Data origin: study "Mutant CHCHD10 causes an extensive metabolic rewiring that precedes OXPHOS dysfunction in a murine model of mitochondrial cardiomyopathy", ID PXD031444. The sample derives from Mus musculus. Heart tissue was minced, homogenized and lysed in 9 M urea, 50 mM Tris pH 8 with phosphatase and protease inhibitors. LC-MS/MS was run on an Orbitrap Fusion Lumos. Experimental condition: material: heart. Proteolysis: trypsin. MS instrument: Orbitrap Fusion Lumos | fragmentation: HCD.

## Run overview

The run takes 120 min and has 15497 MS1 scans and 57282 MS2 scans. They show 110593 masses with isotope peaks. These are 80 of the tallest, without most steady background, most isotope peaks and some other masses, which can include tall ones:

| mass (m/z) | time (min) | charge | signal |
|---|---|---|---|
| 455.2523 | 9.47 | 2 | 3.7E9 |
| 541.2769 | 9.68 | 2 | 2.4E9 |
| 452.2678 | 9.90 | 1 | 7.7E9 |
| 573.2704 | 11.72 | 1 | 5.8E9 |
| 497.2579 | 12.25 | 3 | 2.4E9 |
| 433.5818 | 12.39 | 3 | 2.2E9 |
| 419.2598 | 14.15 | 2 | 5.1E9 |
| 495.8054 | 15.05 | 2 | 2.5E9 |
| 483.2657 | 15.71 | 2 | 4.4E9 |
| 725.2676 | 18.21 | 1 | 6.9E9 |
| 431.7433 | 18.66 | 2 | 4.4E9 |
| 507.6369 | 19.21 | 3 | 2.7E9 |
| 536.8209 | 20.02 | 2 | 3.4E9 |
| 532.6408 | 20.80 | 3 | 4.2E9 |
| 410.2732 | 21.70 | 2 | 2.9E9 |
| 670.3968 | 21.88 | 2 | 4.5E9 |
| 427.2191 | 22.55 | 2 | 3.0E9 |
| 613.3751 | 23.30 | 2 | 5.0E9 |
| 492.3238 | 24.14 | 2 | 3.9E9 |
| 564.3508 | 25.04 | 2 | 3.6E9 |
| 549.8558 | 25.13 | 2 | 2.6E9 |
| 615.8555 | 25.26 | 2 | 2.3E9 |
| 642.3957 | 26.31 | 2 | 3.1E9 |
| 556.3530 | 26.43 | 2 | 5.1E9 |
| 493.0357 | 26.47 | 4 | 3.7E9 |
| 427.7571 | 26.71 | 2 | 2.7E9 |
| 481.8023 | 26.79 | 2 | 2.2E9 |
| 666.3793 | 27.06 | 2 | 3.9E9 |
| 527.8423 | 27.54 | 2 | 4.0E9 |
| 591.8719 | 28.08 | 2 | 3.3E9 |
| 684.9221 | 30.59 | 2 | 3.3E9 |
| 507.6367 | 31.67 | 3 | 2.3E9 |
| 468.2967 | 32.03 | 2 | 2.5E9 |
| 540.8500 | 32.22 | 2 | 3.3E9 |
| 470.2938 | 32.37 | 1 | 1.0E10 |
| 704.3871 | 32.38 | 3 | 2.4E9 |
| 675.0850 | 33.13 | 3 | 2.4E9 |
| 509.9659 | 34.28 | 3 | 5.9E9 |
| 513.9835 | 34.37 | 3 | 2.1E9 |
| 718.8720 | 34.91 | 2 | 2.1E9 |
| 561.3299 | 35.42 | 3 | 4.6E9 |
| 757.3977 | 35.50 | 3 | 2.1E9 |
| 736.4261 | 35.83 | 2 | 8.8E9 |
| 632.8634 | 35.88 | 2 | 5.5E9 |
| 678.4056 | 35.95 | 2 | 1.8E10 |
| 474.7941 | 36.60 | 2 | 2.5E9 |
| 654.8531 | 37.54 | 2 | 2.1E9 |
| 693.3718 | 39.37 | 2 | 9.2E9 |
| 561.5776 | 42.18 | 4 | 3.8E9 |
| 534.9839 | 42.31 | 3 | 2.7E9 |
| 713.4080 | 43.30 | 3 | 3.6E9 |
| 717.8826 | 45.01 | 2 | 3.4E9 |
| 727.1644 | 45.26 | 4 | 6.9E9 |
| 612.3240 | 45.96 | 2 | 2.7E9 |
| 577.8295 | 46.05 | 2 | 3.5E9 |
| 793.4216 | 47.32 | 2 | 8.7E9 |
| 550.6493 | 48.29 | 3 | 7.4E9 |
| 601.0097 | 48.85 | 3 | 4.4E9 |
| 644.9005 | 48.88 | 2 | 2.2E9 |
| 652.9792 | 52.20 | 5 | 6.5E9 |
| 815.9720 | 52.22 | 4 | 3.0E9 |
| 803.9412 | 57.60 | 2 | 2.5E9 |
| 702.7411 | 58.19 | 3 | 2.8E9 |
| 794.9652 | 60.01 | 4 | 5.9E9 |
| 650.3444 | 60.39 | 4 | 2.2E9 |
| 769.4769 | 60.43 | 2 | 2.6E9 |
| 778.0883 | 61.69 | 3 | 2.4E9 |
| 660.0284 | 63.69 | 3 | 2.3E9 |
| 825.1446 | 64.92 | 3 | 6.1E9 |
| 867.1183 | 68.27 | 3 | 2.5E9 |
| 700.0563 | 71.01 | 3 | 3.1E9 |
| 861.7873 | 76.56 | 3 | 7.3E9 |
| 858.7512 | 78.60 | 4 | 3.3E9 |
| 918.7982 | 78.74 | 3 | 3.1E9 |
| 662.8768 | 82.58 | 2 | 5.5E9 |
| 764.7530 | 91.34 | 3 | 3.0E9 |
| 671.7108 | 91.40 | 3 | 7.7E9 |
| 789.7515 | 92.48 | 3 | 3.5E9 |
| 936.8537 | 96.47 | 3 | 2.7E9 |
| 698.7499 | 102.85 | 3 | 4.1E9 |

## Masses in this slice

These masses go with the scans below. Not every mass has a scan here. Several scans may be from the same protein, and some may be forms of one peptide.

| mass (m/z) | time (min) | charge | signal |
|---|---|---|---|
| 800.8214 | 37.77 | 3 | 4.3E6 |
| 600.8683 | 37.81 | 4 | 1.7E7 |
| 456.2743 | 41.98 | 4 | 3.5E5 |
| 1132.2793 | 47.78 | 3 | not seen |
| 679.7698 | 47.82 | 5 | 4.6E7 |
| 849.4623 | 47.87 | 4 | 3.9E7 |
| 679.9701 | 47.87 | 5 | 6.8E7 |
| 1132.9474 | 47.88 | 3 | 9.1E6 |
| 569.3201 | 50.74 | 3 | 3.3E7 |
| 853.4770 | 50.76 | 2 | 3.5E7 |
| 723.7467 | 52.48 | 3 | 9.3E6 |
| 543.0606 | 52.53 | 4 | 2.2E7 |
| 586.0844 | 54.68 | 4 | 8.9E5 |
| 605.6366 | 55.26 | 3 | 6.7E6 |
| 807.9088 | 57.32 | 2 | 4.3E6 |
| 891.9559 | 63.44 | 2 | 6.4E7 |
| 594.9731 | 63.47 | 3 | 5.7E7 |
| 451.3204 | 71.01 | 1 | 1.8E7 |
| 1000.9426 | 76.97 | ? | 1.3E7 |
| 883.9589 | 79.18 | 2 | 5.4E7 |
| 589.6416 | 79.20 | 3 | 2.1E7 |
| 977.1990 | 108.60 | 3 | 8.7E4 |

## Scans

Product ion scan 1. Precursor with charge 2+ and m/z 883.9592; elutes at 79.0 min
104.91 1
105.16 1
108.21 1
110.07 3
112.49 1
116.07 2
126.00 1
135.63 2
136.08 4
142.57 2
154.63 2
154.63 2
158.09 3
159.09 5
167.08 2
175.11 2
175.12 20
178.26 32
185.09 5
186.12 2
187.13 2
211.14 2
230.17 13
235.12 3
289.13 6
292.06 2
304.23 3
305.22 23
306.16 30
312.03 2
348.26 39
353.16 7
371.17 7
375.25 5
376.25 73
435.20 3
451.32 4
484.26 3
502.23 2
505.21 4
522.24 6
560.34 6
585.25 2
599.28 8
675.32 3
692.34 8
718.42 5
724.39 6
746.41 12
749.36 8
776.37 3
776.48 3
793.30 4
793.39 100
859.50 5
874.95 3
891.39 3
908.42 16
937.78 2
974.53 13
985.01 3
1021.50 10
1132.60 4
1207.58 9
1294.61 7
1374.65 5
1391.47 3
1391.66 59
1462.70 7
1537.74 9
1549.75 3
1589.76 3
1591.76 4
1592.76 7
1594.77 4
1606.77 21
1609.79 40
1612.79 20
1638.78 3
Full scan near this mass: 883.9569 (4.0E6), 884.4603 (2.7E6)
Best hit: [+304.2071]-APSWIDTGLSEMR, secure, 99%
Protein: Alpha-crystallin B chain (Cryab, P23927)
Interpreted peaks: y(1)-NH3 = 158.09, immonium W = 159.09, PS-H2O internal = 167.08, y(1) = 175.12, PS internal = 185.09, y(2)-NH3 = 289.13, whole tag = 305.22, y(2) = 306.16, a(1) = 348.26, PSW-H2O internal = 353.16, PSW internal = 371.17, b(1) = 376.25, y(3) = 435.20, PSWI internal = 484.26, SWID internal = 502.23, y(4)-NH3 = 505.21, y(4) = 522.24, b(3) = 560.34, PSWID internal = 599.28, y(6)-NH3 = 675.32, y(6) = 692.34, a(4) = 718.42, b(4) = 746.41, y(7)-NH3 = 776.37, y(7) = 793.39, b(5) = 859.50, precursor-H2O++ = 874.95, y(8)-NH3 = 891.39, y(8) = 908.42, b(6) = 974.53, y(9) = 1021.50, b(8) = 1132.60, y(10) = 1207.58, y(11) = 1294.61, y(12)-NH3 = 1374.65, y(12) = 1391.66

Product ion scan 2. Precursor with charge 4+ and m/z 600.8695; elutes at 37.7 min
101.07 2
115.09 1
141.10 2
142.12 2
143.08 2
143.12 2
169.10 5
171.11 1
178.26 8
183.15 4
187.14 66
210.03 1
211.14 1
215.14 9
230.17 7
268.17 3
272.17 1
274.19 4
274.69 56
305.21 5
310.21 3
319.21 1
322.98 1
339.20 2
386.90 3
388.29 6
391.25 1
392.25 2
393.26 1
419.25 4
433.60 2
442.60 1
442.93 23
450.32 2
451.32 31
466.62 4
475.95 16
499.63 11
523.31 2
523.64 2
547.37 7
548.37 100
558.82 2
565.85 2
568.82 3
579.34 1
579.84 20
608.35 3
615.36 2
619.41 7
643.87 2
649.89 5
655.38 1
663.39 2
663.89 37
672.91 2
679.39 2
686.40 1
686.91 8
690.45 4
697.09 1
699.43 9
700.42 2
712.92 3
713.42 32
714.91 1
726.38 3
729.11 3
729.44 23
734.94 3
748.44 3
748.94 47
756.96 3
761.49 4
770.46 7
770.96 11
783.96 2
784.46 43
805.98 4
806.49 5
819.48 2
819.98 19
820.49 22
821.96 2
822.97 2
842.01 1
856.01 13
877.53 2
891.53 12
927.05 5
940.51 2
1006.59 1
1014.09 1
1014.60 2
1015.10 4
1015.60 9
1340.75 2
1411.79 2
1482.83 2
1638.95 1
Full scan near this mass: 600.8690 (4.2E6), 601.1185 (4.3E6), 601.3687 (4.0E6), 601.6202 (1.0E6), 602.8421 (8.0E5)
Best hit: TIPITREEK[+304.2071]PAVAAAPK[+304.2071], secure, 99%
Protein: Alpha-crystallin B chain (Cryab, P23927)
Interpreted peaks: AA-CO internal = 115.09, PA-CO internal = 141.10, AA internal = 143.08, AV-CO internal = 143.12, PA internal = 169.10, AV internal = 171.11, IP-CO internal = 183.15, a(2) = 187.14, IP internal = 211.14, b(2) = 215.14, PAV internal = 268.17, y(2)++ = 274.69, whole tag = 305.21, y(3)++ = 310.21, PAVA internal = 339.20, y(1) = 451.32, y(2) = 548.37, y(3) = 619.41, b(9)++ = 686.91, y(4) = 690.45, y(14)+++ = 697.09, PITREE internal = 726.38, y(15)+++ = 729.44, y(5) = 761.49, b(11)++ = 770.96, b(12)++ = 820.49, b(13)++ = 856.01, b(14)++ = 891.53, b(15)++ = 927.05, b(8) = 940.51

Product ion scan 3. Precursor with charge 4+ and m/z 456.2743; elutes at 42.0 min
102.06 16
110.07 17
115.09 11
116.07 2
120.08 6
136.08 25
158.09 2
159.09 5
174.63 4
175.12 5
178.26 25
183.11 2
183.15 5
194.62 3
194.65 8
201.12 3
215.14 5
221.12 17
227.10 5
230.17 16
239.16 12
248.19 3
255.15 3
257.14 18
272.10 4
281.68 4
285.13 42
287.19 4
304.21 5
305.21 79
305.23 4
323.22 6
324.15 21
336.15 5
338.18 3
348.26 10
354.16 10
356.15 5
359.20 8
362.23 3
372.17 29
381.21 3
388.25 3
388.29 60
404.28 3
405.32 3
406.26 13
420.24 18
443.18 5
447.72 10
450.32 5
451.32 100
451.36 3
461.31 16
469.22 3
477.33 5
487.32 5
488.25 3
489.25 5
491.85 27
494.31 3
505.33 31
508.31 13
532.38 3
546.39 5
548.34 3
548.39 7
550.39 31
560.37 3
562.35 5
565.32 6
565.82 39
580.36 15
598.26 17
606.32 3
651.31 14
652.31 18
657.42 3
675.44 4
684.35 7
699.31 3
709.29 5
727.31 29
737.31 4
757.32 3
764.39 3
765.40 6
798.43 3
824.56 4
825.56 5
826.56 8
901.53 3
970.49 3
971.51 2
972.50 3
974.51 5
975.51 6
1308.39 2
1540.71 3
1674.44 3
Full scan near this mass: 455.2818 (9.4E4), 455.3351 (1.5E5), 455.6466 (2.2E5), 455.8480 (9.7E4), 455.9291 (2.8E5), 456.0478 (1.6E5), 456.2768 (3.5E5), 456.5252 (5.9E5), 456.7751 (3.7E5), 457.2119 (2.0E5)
Best hit: HFSPEELK[+304.2071]VK[+304.2071], secure, 99%
Protein: Alpha-crystallin B chain (Cryab, P23927)
Interpreted peaks: immonium E = 102.06, immonium H = 110.07, immonium F = 120.08, a(2) = 257.14, b(2) = 285.13, whole tag = 305.21, b(3)-H2O = 354.16, PEE internal = 356.15, b(3) = 372.17, SPEE internal = 443.18, y(1) = 451.32, b(4) = 469.22, y(3)++ = 491.85, y(2)-H2O = 532.38, y(4)++ = 548.39, y(2) = 550.39, b(5) = 598.26, ELK[+304.2071]-H2O internal = 657.42, ELK[+304.2071] internal = 675.44, a(6) = 699.31, b(6)-H2O = 709.29, b(6) = 727.31, PEELK[+304.2071] internal = 901.53

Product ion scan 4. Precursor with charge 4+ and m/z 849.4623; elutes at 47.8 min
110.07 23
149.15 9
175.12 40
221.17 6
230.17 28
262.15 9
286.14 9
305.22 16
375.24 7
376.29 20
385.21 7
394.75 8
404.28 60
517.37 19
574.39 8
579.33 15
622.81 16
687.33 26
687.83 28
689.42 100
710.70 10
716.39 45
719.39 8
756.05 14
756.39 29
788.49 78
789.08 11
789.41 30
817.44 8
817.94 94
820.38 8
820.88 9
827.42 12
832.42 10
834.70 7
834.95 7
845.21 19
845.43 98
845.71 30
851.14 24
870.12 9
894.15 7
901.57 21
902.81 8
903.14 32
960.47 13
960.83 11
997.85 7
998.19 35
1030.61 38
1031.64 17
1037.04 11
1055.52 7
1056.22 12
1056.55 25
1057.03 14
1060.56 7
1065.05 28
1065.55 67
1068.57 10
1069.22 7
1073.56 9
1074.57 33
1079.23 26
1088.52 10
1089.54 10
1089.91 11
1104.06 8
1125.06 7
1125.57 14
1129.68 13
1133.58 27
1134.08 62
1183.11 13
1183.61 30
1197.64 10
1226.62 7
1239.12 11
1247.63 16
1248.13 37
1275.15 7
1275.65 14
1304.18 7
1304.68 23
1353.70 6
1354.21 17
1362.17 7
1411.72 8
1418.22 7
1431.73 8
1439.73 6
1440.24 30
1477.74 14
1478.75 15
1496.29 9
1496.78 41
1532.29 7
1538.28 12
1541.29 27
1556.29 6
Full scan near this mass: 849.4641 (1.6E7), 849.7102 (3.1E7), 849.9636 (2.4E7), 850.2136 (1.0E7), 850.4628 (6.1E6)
Best hit: [+304.2071]-VLGDVIEVHGK[+304.2071]HEERQDEHGFISR, secure, 99%
Protein: Alpha-crystallin B chain (Cryab, P23927)
Interpreted peaks: immonium H = 110.07, y(1) = 175.12, y(2) = 262.15, LGD internal = 286.14, whole tag = 305.22, y(3) = 375.24, a(1) = 376.29, LGDV internal = 385.21, b(1) = 404.28, b(2) = 517.37, b(3) = 574.39, y(5) = 579.33, y(10)++ = 622.81, y(11)++ = 687.33, y(11)++ 13C = 687.83, b(4) = 689.42, y(6) = 716.39, y(16)+++ = 756.05, y(16)+++ 13C = 756.39, b(5) = 788.49, y(17)+++ = 789.08, y(17)+++ 13C = 789.41, y(13)++ = 820.38, y(13)++ 13C = 820.88, y(7)-H2O = 827.42, precursor-NH3++++ = 845.21, y(7) = 845.43, b(6) = 901.57, y(20)+++ = 902.81, y(23)+++ = 997.85, b(7) = 1030.61, y(15)++ = 1065.05, y(15)++ 13C = 1065.55, y(9) = 1088.52, y(16)-NH3++ = 1125.06, y(16)-NH3++ 13C = 1125.57, b(8) = 1129.68, y(16)++ = 1133.58, y(16)++ 13C = 1134.08, y(17)++ = 1183.11, y(17)++ 13C = 1183.61, y(18)-NH3++ = 1239.12, y(18)++ = 1247.63, y(18)++ 13C = 1248.13, y(19)++ = 1304.18, y(20)++ = 1353.70, y(20)++ 13C = 1354.21, y(22)++ = 1439.73, y(23)++ = 1496.29

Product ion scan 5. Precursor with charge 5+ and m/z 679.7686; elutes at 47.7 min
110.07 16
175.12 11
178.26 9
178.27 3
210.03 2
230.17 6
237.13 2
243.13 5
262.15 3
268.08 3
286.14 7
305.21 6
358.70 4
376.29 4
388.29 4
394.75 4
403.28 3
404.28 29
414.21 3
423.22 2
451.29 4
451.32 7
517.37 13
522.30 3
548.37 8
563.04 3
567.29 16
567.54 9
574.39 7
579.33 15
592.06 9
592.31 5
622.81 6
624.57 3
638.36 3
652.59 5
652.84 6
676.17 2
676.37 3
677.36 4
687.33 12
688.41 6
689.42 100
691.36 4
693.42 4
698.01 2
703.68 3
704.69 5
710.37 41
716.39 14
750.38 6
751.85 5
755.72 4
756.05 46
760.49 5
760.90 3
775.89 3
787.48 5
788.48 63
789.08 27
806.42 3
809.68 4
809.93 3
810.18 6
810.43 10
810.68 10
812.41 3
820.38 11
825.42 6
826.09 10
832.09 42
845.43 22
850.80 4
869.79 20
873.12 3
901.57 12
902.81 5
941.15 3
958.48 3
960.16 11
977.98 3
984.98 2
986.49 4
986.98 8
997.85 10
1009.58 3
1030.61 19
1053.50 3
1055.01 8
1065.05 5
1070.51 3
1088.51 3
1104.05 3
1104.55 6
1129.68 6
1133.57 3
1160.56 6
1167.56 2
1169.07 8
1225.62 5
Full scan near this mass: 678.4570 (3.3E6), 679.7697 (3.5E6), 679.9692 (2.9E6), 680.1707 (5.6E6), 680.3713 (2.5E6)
Same neutral mass as scan 4, at another charge and at about the same time. The peaks in common include scan 4's y(11)++, y(13)++, y(15)++, y(16)++, y(16)+++, y(17)+++, y(20)+++ and y(23)+++.
Best hit: [+304.2071]-VLGDVIEVHGK[+304.2071]HEERQDEHGFISR, secure, 99%
Protein: Alpha-crystallin B chain (Cryab, P23927)
Interpreted peaks: immonium H = 110.07, y(1) = 175.12, VH internal = 237.13, IE internal = 243.13, y(2) = 262.15, LGD internal = 286.14, whole tag = 305.21, y(6)++ = 358.70, a(1) = 376.29, b(1) = 404.28, y(7)-H2O++ = 414.21, y(7)++ = 423.22, b(2) = 517.37, y(4) = 522.30, b(3) = 574.39, y(5) = 579.33, y(10)++ = 622.81, precursor-H2O^5 = 676.17, precursor-NH3^5 = 676.37, y(11)++ = 687.33, b(4) = 689.42, y(14)+++ = 691.36, y(15)+++ = 710.37, y(6) = 716.39, y(12)++ = 751.85, y(16)+++ = 756.05, a(5) = 760.49, b(5) = 788.48, y(17)+++ = 789.08, y(13)++ = 820.38, y(18)+++ = 832.09, y(7) = 845.43, b(17)+++ = 850.80, y(19)+++ = 869.79, b(6) = 901.57, y(20)+++ = 902.81, y(21)+++ = 941.15, y(22)+++ = 960.16, y(23)+++ = 997.85, b(7) = 1030.61, y(15)++ = 1065.05, y(9)-H2O = 1070.51, y(9) = 1088.51, b(8) = 1129.68, y(16)++ = 1133.57

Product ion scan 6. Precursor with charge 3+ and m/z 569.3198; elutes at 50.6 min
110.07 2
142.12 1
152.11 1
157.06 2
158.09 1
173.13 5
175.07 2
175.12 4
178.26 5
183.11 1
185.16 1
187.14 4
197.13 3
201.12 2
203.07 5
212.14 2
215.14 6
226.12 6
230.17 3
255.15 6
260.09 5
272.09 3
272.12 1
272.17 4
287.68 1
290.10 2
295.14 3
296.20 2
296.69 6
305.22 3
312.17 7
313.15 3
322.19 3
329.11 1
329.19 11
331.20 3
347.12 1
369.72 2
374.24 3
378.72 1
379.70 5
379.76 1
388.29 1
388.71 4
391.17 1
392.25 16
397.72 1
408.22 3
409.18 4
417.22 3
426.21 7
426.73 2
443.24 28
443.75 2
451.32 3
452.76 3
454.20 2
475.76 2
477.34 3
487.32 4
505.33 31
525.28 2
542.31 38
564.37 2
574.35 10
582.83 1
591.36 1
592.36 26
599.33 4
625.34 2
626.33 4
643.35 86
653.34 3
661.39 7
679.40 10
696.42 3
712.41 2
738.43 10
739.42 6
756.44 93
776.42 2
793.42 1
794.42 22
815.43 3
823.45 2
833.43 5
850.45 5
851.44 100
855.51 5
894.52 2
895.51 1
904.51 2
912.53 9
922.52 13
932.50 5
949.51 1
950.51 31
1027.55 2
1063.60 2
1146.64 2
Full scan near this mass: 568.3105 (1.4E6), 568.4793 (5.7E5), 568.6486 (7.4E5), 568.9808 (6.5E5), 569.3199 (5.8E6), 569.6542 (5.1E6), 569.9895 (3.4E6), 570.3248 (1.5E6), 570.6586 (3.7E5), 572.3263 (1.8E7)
Best hit: [+304.2071]-SLSSDGVLTVNGPR, secure, 99%
Protein: Alpha-crystallin B chain (Cryab, P23927)
Interpreted peaks: SS-H2O internal = 157.06, y(1)-NH3 = 158.09, LS-CO internal = 173.13, SS internal = 175.07, y(1) = 175.12, LS-H2O internal = 183.11, LT-CO internal = 187.14, LT-H2O internal = 197.13, LS internal = 201.12, SD internal = 203.07, LT internal = 215.14, y(2)-NH3 = 255.15, SDG internal = 260.09, SSD-H2O internal = 272.09, DGV internal = 272.12, y(2) = 272.17, SSD internal = 290.10, whole tag = 305.22, y(3)-NH3 = 312.17, y(3) = 329.19, SSDG internal = 347.12, y(7)-H2O++ = 369.72, y(7)++ = 378.72, b(1) = 392.25, y(4)-NH3 = 426.21, y(4) = 443.24, a(2) = 477.34, b(2)-H2O = 487.32, b(2) = 505.33, y(5)-NH3 = 525.28, y(5) = 542.31, a(3) = 564.37, b(3)-H2O = 574.35, b(3) = 592.36, y(6)-H2O = 625.34, y(6)-NH3 = 626.33, y(6) = 643.35, b(4)-H2O = 661.39, b(4) = 679.40, y(7)-H2O = 738.43, y(7)-NH3 = 739.42, y(7) = 756.44, b(5)-H2O = 776.42, b(5) = 794.42, a(6) = 823.45, b(6)-H2O = 833.43, b(6) = 851.44, y(8) = 855.51, y(9)-H2O = 894.52, y(9)-NH3 = 895.51, y(9) = 912.53, a(7) = 922.52, b(7)-H2O = 932.50, b(7) = 950.51, y(10) = 1027.55, b(8) = 1063.60, b(9)-H2O = 1146.64

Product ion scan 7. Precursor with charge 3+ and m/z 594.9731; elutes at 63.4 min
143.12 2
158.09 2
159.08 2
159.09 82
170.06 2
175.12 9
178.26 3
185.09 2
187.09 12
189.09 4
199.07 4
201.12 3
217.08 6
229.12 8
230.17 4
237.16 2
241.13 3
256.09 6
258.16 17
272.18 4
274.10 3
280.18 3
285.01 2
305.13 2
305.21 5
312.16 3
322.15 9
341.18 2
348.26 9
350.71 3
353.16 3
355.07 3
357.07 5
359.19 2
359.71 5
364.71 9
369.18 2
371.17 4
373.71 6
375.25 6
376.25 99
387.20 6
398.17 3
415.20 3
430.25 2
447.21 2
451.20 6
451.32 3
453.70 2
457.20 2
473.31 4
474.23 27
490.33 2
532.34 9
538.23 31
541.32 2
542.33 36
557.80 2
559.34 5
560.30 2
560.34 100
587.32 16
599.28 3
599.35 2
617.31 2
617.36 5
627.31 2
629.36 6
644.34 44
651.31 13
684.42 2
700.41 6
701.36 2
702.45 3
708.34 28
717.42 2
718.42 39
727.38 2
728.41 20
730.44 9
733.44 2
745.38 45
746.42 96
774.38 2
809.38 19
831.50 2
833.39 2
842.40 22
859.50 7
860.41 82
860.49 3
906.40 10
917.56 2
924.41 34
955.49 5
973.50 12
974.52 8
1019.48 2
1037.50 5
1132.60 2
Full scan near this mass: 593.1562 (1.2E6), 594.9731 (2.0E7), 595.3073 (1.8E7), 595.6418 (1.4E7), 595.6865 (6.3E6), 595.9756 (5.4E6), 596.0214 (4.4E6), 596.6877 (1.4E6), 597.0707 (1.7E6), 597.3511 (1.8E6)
Relative to scan 1, this peptide measures about 15.99 Da heavier. The peaks in common include scan 1's b(1), b(3), b(4), b(5), b(6), b(8) and y(1). Shifted by that mass: scan 1's y(2) to 322.15, y(3) to 451.20, y(4) to 538.23, y(6) to 708.34, y(7) to 809.38.
Best hit: [+304.2071]-APSWIDTGLSEM[+15.9949]R, secure, 99%
Protein: Alpha-crystallin B chain (Cryab, P23927)
Interpreted peaks: y(1)-NH3 = 158.09, TG internal = 159.08, immonium W = 159.09, y(1) = 175.12, PS internal = 185.09, DT-CO internal = 189.09, DT-H2O internal = 199.07, LS internal = 201.12, DT internal = 217.08, ID internal = 229.12, DTG-H2O internal = 256.09, y(2)-CH4SO = 258.16, DTG internal = 274.10, y(2)-NH3 = 305.13, whole tag = 305.21, y(2) = 322.15, a(1) = 348.26, PSW-H2O internal = 353.16, TGLS internal = 359.19, PSW internal = 371.17, b(1) = 376.25, y(3)-CH4SO = 387.20, WID internal = 415.20, y(3) = 451.20, y(8)-H2O++ = 453.70, b(2) = 473.31, y(4)-CH4SO = 474.23, a(3) = 532.34, y(4) = 538.23, b(3)-H2O = 542.33, b(3) = 560.34, y(5)-CH4SO = 587.32, PSWID internal = 599.28, y(6)-CH4SO = 644.34, y(5) = 651.31, y(6) = 708.34, a(4) = 718.42, b(4)-H2O = 728.41, y(7)-CH4SO = 745.38, b(4) = 746.42, y(7) = 809.38, a(5) = 831.50, b(5) = 859.50, y(8)-CH4SO = 860.41, y(8)-H2O = 906.40, y(8) = 924.41, y(9)-CH4SO = 973.50, b(6) = 974.52, y(9)-H2O = 1019.48, y(9) = 1037.50, b(8) = 1132.60

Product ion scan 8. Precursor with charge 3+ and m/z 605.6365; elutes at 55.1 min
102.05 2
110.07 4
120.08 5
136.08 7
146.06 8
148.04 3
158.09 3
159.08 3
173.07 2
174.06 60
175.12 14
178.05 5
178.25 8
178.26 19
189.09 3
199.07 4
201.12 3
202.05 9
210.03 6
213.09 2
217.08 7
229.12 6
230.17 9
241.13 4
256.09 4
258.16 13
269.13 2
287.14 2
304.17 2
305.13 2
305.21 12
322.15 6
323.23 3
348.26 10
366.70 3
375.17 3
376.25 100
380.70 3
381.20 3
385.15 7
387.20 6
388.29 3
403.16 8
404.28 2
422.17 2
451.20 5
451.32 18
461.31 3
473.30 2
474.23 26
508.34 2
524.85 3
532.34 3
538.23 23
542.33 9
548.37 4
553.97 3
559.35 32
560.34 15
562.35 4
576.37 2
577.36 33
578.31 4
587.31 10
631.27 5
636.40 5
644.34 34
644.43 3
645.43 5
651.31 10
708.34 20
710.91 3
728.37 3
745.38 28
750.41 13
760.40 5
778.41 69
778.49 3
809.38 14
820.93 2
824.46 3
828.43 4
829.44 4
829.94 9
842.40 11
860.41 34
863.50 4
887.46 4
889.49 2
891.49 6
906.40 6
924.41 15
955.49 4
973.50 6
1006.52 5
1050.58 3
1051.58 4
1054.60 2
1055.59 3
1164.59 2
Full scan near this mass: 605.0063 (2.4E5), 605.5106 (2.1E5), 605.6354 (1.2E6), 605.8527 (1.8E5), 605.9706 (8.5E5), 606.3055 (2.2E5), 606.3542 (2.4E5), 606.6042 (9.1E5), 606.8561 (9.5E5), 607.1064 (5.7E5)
Relative to scan 7, the neutral mass is about 31.99 Da heavier. Shared peaks include scan 7's y(1), y(2), y(3), y(4), y(5), y(6), y(7) and y(8). Shifted by that mass: scan 7's b(4) to 778.41, b(5) to 891.49, b(6) to 1006.52, b(8) to 1164.59.
Best hit: [+304.2071]-APSW[+31.9898]IDTGLSEM[+15.9949]R, probable, 90%
Protein: Alpha-crystallin B chain (Cryab, P23927)
Interpreted peaks: immonium E = 102.05, y(1)-NH3 = 158.09, y(1) = 175.12, y(2)-CH4SO = 258.16, y(2)-NH3 = 305.13, whole tag = 305.21, y(2) = 322.15, a(1) = 348.26, b(1) = 376.25, PSW[+31.9898]-H2O internal = 385.15, y(3)-CH4SO = 387.20, PSW[+31.9898] internal = 403.16, y(3) = 451.20, b(2) = 473.30, y(4)-CH4SO = 474.23, a(3) = 532.34, y(4) = 538.23, b(3)-H2O = 542.33, b(3) = 560.34, y(5)-CH4SO = 587.31, PSW[+31.9898]ID internal = 631.27, y(6)-CH4SO = 644.34, y(5) = 651.31, y(6) = 708.34, y(7)-CH4SO = 745.38, a(4) = 750.41, b(4)-H2O = 760.40, b(4) = 778.41, y(7) = 809.38, y(8)-CH4SO = 860.41, a(5) = 863.50, b(5) = 891.49, y(8)-H2O = 906.40, y(8) = 924.41, y(9)-CH4SO = 973.50, b(6) = 1006.52, b(8) = 1164.59

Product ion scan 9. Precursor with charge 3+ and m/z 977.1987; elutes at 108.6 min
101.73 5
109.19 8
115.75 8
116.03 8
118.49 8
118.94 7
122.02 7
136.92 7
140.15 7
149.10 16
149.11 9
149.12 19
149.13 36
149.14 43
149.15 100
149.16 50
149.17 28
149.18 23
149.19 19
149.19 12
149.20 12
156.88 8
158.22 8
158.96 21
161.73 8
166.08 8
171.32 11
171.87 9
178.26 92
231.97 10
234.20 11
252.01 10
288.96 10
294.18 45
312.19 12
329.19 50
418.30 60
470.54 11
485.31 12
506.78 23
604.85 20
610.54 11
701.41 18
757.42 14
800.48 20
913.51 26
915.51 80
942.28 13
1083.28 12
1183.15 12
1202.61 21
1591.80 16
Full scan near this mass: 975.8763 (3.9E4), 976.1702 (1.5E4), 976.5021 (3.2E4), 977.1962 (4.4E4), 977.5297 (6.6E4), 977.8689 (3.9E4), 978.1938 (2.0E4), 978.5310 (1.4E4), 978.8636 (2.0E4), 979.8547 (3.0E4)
Best hit: [+304.2071]-IPADVDPLTITSSLSSDGVLTVN[+0.9840]GPR, probable, 90%
Protein: Alpha-crystallin B chain (Cryab, P23927)
Interpreted peaks: PLT-H2O internal = 294.18, PLT internal = 312.19, y(3) = 329.19, b(1) = 418.30, b(4) = 701.41, y(7) = 757.42, b(5) = 800.48, y(9) = 913.51, b(6) = 915.51, y(12) = 1202.61

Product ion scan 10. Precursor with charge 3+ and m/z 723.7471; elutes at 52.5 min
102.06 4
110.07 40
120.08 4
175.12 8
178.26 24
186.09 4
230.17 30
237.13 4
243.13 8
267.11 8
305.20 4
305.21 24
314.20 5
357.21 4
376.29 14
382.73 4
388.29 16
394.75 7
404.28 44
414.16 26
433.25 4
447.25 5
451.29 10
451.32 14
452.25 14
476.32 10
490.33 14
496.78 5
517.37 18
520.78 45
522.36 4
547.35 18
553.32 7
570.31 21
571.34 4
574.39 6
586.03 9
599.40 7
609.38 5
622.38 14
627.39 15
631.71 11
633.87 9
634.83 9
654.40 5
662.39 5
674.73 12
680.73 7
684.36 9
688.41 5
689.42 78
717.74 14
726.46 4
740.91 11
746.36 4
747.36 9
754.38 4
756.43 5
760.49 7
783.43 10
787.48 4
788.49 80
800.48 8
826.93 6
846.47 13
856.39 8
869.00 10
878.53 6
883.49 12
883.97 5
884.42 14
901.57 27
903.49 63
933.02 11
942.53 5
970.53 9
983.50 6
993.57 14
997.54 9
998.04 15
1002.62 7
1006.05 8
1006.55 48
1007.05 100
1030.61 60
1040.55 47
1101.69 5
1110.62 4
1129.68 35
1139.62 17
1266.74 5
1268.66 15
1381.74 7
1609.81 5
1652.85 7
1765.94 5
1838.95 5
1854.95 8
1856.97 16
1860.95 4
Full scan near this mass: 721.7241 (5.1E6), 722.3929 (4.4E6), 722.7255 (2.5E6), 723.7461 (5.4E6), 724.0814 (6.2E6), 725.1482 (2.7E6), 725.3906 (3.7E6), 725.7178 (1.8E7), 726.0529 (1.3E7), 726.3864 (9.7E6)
Relative to scan 5, the neutral mass is about 1225.59 Da lighter. The peaks in common include that scan's b(1), b(2), b(3), b(4), b(5), b(6), b(7) and b(8). Shifted by that mass, divided by the ion's charge: scan 5's y(15)++ to 452.25 (y(5)++ here), y(16)++ to 520.78 (y(6)++ here).
Best hit: [+304.2071]-VLGDVIEVHGK[+304.2071]HEE, secure, 99%
Protein: Alpha-crystallin B chain (Cryab, P23927)
Interpreted peaks: immonium E = 102.06, immonium H = 110.07, VH internal = 237.13, IE internal = 243.13, HE internal = 267.11, whole tag = 305.21, a(1) = 376.29, b(1) = 404.28, y(3) = 414.16, y(5)++ = 452.25, GK[+304.2071] internal = 490.33, b(2) = 517.37, y(6)++ = 520.78, y(7)++ = 570.31, b(3) = 574.39, HGK[+304.2071] internal = 627.39, b(9)++ = 633.87, y(8)++ = 634.83, b(10)++ = 662.39, b(4) = 689.42, precursor-H2O+++ = 717.74, VHGK[+304.2071] internal = 726.46, y(10)++ = 740.91, GK[+304.2071]HE internal = 756.43, a(5) = 760.49, b(5) = 788.49, y(12)++ = 826.93, y(4) = 846.47, b(11)++ = 878.53, b(6) = 901.57, y(5) = 903.49, a(7) = 1002.62, b(7) = 1030.61, y(6) = 1040.55, a(8) = 1101.69, b(8) = 1129.68, y(7) = 1139.62, b(9) = 1266.74, y(8) = 1268.66, y(9) = 1381.74, y(12) = 1652.85, y(13) = 1765.94

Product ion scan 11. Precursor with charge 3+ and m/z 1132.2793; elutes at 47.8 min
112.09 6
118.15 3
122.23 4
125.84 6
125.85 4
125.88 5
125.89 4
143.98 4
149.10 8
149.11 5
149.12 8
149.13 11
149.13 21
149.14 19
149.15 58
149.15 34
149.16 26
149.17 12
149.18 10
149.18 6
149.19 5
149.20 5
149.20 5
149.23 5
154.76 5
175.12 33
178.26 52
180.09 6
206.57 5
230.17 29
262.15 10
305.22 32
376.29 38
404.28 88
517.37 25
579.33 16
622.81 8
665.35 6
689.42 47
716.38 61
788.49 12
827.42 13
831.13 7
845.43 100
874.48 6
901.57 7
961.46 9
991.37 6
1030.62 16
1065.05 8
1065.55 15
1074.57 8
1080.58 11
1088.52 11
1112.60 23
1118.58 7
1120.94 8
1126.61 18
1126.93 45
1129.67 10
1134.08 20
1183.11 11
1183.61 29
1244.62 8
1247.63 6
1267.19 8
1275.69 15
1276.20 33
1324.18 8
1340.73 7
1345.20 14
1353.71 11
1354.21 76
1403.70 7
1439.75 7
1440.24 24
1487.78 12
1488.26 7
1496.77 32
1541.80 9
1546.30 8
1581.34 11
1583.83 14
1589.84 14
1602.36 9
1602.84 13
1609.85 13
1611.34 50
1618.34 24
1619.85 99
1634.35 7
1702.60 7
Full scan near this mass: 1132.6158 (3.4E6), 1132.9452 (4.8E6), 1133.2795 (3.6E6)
Same neutral mass as scan 4, in a different charge state and at about the same time. Recurring here: that scan's y(6), y(7), y(9), y(10)++, y(15)++, y(17)++, y(18)++ and y(20)++.
Best hit: [+304.2071]-VLGDVIEVHGK[+304.2071]HEERQDEHGFISR, secure, 99%
Protein: Alpha-crystallin B chain (Cryab, P23927)
Interpreted peaks: immonium R-NH3 = 112.09, y(1) = 175.12, y(2) = 262.15, whole tag = 305.22, a(1) = 376.29, b(1) = 404.28, b(2) = 517.37, y(5) = 579.33, y(10)++ = 622.81, b(4) = 689.42, y(6) = 716.38, b(5) = 788.49, y(7)-H2O = 827.42, y(7) = 845.43, b(6) = 901.57, b(7) = 1030.62, y(15)++ = 1065.05, y(15)++ 13C = 1065.55, y(9) = 1088.52, precursor-NH3+++ = 1126.61, b(8) = 1129.67, y(17)++ = 1183.11, y(17)++ 13C = 1183.61, y(10) = 1244.62, y(18)++ = 1247.63, b(17)-NH3++ = 1267.19, b(17)++ = 1275.69, b(17)++ 13C = 1276.20, y(20)-NH3++ = 1345.20, y(20)++ = 1353.71

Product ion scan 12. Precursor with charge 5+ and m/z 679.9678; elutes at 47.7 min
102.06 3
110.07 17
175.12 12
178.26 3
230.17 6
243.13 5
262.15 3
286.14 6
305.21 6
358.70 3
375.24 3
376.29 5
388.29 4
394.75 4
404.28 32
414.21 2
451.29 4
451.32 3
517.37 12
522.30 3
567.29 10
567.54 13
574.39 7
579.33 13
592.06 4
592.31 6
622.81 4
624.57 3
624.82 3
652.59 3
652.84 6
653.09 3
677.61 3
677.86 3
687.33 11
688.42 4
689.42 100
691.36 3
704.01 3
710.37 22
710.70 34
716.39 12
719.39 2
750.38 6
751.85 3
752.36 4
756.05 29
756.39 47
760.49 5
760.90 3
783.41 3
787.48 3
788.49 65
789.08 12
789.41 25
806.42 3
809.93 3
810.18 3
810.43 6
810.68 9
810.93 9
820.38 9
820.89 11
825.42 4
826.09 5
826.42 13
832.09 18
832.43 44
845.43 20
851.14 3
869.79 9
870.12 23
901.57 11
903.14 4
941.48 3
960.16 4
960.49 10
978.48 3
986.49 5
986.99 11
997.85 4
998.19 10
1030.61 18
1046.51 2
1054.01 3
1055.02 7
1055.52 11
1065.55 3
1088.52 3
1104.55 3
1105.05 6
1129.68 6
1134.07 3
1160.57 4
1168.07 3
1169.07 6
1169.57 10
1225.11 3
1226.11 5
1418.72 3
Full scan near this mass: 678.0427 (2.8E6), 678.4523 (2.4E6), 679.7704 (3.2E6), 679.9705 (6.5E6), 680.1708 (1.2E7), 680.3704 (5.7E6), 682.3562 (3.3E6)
Best hit: [+304.2071]-VLGDVIEVHGK[+304.2071]HEERQDEHGFISR as its M+1 isotope, secure, 99%
Protein: Alpha-crystallin B chain (Cryab, P23927)
Interpreted peaks: immonium E = 102.06, immonium H = 110.07, y(1) = 175.12, IE internal = 243.13, y(2) = 262.15, LGD internal = 286.14, whole tag = 305.21, y(6)++ = 358.70, y(3) = 375.24, a(1) = 376.29, b(1) = 404.28, y(7)-H2O++ = 414.21, b(2) = 517.37, y(4) = 522.30, b(3) = 574.39, y(5) = 579.33, y(10)++ = 622.81, y(11)++ = 687.33, b(4) = 689.42, y(14)+++ = 691.36, y(15)+++ = 710.37, y(15)+++ 13C = 710.70, y(6) = 716.39, y(12)++ = 751.85, y(12)++ 13C = 752.36, y(16)+++ = 756.05, y(16)+++ 13C = 756.39, a(5) = 760.49, b(5) = 788.49, y(17)+++ = 789.08, y(17)+++ 13C = 789.41, y(13)++ = 820.38, y(13)++ 13C = 820.89, y(18)+++ = 832.09, y(18)+++ 13C = 832.43, y(7) = 845.43, y(19)+++ = 869.79, y(19)+++ 13C = 870.12, b(6) = 901.57, y(22)+++ = 960.16, y(22)+++ 13C = 960.49, y(23)+++ = 997.85, y(23)+++ 13C = 998.19, b(7) = 1030.61, y(9) = 1088.52, b(8) = 1129.68

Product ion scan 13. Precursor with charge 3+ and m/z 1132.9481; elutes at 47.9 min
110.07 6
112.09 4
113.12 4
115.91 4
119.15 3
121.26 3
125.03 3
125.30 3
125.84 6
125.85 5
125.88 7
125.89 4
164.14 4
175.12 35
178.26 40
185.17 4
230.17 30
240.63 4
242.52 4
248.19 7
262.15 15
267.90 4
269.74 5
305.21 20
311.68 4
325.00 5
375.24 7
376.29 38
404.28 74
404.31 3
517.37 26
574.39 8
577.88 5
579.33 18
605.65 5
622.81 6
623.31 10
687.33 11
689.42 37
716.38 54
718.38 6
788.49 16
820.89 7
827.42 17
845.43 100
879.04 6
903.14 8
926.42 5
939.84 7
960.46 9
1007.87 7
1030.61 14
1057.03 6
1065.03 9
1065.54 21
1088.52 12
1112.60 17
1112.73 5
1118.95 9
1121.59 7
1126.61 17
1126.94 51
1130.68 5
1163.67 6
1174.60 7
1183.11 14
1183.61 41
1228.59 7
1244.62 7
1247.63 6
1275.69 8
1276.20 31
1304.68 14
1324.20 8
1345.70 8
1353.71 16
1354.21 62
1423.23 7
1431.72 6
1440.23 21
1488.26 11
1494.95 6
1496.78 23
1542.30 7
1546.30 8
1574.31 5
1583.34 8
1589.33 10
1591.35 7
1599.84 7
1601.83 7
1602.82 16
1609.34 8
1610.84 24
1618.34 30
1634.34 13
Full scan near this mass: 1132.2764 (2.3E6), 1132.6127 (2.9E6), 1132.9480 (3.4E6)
Best hit: [+304.2071]-VLGDVIEVHGK[+304.2071]HEERQDEHGFISR as its M+2 isotope, secure, 99%
Protein: Alpha-crystallin B chain (Cryab, P23927)
Interpreted peaks: immonium H = 110.07, immonium R-NH3 = 112.09, y(1) = 175.12, y(2) = 262.15, whole tag = 305.21, y(3) = 375.24, a(1) = 376.29, b(1) = 404.28, b(2) = 517.37, b(3) = 574.39, y(5) = 579.33, y(10)++ = 622.81, y(10)++ 13C = 623.31, y(11)++ = 687.33, b(4) = 689.42, y(6) = 716.38, b(5) = 788.49, y(7)-H2O = 827.42, y(7) = 845.43, y(8) = 960.46, b(7) = 1030.61, y(9) = 1088.52, precursor-NH3+++ = 1126.61, precursor-NH3+++ 13C = 1126.94, y(17)-NH3++ = 1174.60, y(17)++ = 1183.11, y(17)++ 13C = 1183.61, y(10) = 1244.62, y(18)++ = 1247.63, b(17)++ = 1275.69, b(17)++ 13C = 1276.20, y(20)++ = 1353.71, y(20)++ 13C = 1354.21, b(23)++ = 1610.84

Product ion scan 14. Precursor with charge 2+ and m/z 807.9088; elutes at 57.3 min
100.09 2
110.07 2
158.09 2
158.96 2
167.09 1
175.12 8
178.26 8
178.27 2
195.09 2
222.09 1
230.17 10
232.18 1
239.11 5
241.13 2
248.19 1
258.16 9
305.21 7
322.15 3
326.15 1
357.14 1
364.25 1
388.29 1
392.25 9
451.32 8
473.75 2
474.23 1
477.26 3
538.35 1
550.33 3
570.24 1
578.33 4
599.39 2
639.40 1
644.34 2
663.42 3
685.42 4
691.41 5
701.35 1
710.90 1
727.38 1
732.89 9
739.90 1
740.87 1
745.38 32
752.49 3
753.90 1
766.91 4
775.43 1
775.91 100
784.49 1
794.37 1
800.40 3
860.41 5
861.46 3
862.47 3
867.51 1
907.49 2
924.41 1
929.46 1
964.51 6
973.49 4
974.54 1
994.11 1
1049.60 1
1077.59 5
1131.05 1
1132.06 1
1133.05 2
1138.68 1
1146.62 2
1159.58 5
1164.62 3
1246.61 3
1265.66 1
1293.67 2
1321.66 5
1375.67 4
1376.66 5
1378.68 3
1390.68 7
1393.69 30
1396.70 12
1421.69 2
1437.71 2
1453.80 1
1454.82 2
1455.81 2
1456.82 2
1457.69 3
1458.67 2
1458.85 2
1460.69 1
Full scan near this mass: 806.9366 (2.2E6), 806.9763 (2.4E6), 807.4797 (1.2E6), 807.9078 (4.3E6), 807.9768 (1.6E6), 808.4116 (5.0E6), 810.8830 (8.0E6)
Relative to scan 7, this peptide measures about 168.09 Da lighter. Recurring here: scan 7's y(1), y(2) and y(8). Moved by the same mass: scan 7's b(3) to 392.25 (b(1) here), b(4) to 578.33 (b(2) here), b(5) to 691.41 (b(3) here), b(8) to 964.51 (b(6) here).
Best hit: [+304.2071]-SWIDTGLSEM[+15.9949]R, probable, 90%
Protein: Alpha-crystallin B chain (Cryab, P23927)
Interpreted peaks: y(1)-NH3 = 158.09, y(1) = 175.12, y(2)-CH4SO = 258.16, whole tag = 305.21, y(2) = 322.15, a(1) = 364.25, b(1) = 392.25, y(4)-CH4SO = 474.23, a(2) = 550.33, b(2) = 578.33, y(6)-CH4SO = 644.34, a(3) = 663.42, b(3) = 691.41, y(7)-CH4SO = 745.38, precursor-CH4SO++ = 775.91, y(8)-CH4SO = 860.41, b(5) = 907.49, y(8) = 924.41, b(6) = 964.51, y(9)-CH4SO = 973.49, a(7) = 1049.60, b(7) = 1077.59, b(8)-H2O = 1146.62, y(10)-CH4SO = 1159.58, b(8) = 1164.62, b(9) = 1293.67

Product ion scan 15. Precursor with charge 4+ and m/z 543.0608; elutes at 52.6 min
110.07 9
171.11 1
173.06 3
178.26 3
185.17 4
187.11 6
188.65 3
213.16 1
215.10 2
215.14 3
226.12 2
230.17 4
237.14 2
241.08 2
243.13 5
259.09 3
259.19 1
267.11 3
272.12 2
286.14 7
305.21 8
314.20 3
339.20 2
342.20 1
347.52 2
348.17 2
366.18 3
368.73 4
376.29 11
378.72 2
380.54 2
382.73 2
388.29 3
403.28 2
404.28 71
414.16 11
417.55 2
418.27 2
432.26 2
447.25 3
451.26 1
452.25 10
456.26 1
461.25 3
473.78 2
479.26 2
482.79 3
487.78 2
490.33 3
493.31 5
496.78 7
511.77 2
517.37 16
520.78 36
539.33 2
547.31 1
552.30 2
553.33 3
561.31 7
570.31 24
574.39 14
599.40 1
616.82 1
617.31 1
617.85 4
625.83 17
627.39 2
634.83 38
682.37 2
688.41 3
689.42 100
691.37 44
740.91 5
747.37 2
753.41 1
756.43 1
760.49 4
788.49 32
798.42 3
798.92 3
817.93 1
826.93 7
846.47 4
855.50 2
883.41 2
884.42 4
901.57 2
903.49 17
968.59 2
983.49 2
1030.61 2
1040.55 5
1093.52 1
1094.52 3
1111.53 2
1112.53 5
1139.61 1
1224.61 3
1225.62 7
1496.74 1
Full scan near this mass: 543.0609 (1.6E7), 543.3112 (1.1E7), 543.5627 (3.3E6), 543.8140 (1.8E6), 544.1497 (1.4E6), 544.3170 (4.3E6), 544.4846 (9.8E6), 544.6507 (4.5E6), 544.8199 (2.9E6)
The same neutral mass as scan 10, in a different charge state and at about the same time. Recurring here: that scan's y(5)++, y(6), y(6)++, y(7), y(7)++, y(8)++, y(10)++ and y(12)++.
Best hit: [+304.2071]-VLGDVIEVHGK[+304.2071]HEE, secure, 99%
Protein: Alpha-crystallin B chain (Cryab, P23927)
Interpreted peaks: immonium H = 110.07, LG internal = 171.11, GD internal = 173.06, VI-CO internal = 185.17, DV-CO internal = 187.11, VI internal = 213.16, DV internal = 215.10, IE-CO internal = 215.14, VH internal = 237.14, IE internal = 243.13, y(2)-H2O = 259.09, HE internal = 267.11, GDV internal = 272.12, LGD internal = 286.14, whole tag = 305.21, VIE internal = 342.20, y(6)+++ = 347.52, EVH-H2O internal = 348.17, EVH internal = 366.18, a(1) = 376.29, y(7)+++ = 380.54, b(1) = 404.28, y(3) = 414.16, y(5)++ = 452.25, y(9)+++ = 461.25, IEVH internal = 479.26, GK[+304.2071] internal = 490.33, y(6)-H2O++ = 511.77, b(2) = 517.37, y(6)++ = 520.78, y(7)-H2O++ = 561.31, y(7)++ = 570.31, b(3) = 574.39, y(8)-H2O++ = 625.83, HGK[+304.2071] internal = 627.39, y(8)++ = 634.83, y(9)-H2O++ = 682.37, b(4) = 689.42, y(9)++ = 691.37, y(10)++ = 740.91, GK[+304.2071]HE internal = 756.43, a(5) = 760.49, b(5) = 788.49, y(11)++ = 798.42, y(11)++ 13C = 798.92, y(12)-H2O++ = 817.93, y(12)++ = 826.93, y(4) = 846.47, b(6) = 901.57, y(5) = 903.49, b(7) = 1030.61, y(6) = 1040.55, y(7) = 1139.61

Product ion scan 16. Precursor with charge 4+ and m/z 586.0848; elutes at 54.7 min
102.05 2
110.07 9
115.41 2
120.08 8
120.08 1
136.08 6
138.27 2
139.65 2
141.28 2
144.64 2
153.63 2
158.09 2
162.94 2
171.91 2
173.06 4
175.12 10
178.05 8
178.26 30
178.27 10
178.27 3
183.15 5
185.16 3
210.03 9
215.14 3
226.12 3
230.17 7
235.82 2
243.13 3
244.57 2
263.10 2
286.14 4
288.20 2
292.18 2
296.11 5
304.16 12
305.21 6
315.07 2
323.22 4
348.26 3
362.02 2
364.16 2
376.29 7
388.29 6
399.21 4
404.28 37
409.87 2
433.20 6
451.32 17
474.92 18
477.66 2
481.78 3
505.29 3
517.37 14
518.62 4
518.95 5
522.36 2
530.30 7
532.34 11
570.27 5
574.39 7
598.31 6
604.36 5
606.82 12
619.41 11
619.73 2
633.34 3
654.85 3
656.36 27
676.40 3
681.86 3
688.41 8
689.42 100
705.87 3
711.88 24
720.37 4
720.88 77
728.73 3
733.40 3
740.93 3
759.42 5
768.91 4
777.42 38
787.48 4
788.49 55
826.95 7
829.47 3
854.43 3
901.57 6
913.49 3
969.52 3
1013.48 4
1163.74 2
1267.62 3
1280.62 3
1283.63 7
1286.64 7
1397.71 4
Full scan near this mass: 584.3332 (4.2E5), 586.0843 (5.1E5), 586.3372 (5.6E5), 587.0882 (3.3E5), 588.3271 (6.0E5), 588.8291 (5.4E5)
Relative to scan 10, this peptide measures about 172.09 Da heavier. Recurring here: scan 10's b(1), b(2), b(3), b(4), b(5) and b(6). Moved by the same mass, divided by the ion's charge: that scan's y(6)++ to 606.82 (y(7)++ here), y(7)++ to 656.36 (y(8)++ here), y(8)++ to 720.88 (y(9)++ here), y(10)++ to 826.95 (y(11)++ here).
Best hit: [+304.2071]-VLGDVIEVH[+15.9949]GK[+304.2071]HEER, probable, 90%
Protein: Alpha-crystallin B chain (Cryab, P23927)
Interpreted peaks: immonium E = 102.05, immonium H = 110.07, y(1)-NH3 = 158.09, GD internal = 173.06, y(1) = 175.12, IE-CO internal = 215.14, IE internal = 243.13, LGD internal = 286.14, y(2) = 304.16, whole tag = 305.21, a(1) = 376.29, b(1) = 404.28, y(3) = 433.20, b(2) = 517.37, y(10)+++ = 518.62, y(10)+++ 13C = 518.95, y(6)++ = 530.30, y(4) = 570.27, b(3) = 574.39, y(7)-NH3++ = 598.31, y(7)++ = 606.82, y(8)++ = 656.36, b(4) = 689.42, y(9)-H2O++ = 711.88, y(9)++ = 720.88, y(10)-NH3++ = 768.91, y(10)++ = 777.42, b(5) = 788.49, y(11)++ = 826.95, b(6) = 901.57, y(14)++ = 969.52

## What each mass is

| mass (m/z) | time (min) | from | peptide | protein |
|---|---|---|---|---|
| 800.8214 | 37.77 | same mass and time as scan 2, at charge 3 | TIPITREEK[+304.2071]PAVAAAPK[+304.2071] | Cryab |
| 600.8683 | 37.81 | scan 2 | TIPITREEK[+304.2071]PAVAAAPK[+304.2071] | Cryab |
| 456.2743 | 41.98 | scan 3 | HFSPEELK[+304.2071]VK[+304.2071] | Cryab |
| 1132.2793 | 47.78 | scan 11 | [+304.2071]-VLGDVIEVHGK[+304.2071]HEERQDEHGFISR | Cryab |
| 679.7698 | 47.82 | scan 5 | [+304.2071]-VLGDVIEVHGK[+304.2071]HEERQDEHGFISR | Cryab |
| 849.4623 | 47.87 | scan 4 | [+304.2071]-VLGDVIEVHGK[+304.2071]HEERQDEHGFISR | Cryab |
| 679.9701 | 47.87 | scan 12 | [+304.2071]-VLGDVIEVHGK[+304.2071]HEERQDEHGFISR as its M+1 isotope | Cryab |
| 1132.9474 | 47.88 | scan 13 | [+304.2071]-VLGDVIEVHGK[+304.2071]HEERQDEHGFISR as its M+2 isotope | Cryab |
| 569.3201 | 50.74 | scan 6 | [+304.2071]-SLSSDGVLTVNGPR | Cryab |
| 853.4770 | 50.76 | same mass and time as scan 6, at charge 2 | [+304.2071]-SLSSDGVLTVNGPR | Cryab |
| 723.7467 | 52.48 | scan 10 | [+304.2071]-VLGDVIEVHGK[+304.2071]HEE | Cryab |
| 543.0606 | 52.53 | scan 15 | [+304.2071]-VLGDVIEVHGK[+304.2071]HEE | Cryab |
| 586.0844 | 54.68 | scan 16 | [+304.2071]-VLGDVIEVH[+15.9949]GK[+304.2071]HEER | Cryab |
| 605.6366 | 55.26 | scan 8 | [+304.2071]-APSW[+31.9898]IDTGLSEM[+15.9949]R | Cryab |
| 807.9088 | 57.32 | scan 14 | [+304.2071]-SWIDTGLSEM[+15.9949]R | Cryab |
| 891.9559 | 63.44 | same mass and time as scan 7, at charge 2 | [+304.2071]-APSWIDTGLSEM[+15.9949]R | Cryab |
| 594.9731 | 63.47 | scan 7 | [+304.2071]-APSWIDTGLSEM[+15.9949]R | Cryab |
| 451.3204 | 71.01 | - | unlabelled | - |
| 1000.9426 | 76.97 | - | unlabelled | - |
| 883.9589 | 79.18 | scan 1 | [+304.2071]-APSWIDTGLSEMR | Cryab |
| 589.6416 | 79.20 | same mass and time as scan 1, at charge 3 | [+304.2071]-APSWIDTGLSEMR | Cryab |
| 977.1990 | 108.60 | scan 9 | [+304.2071]-IPADVDPLTITSSLSSDGVLTVN[+0.9840]GPR | Cryab |

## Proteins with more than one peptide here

- Scans 1, 2, 3, 4, 5, 6, 7, 8, 9, 10, 11, 12, 13, 14, 15 and 16: 9 peptides of Alpha-crystallin B chain (Cryab, P23927). These scans cover residues 57-69, 83-116, 124-149 and 158-174 of its 175 residues.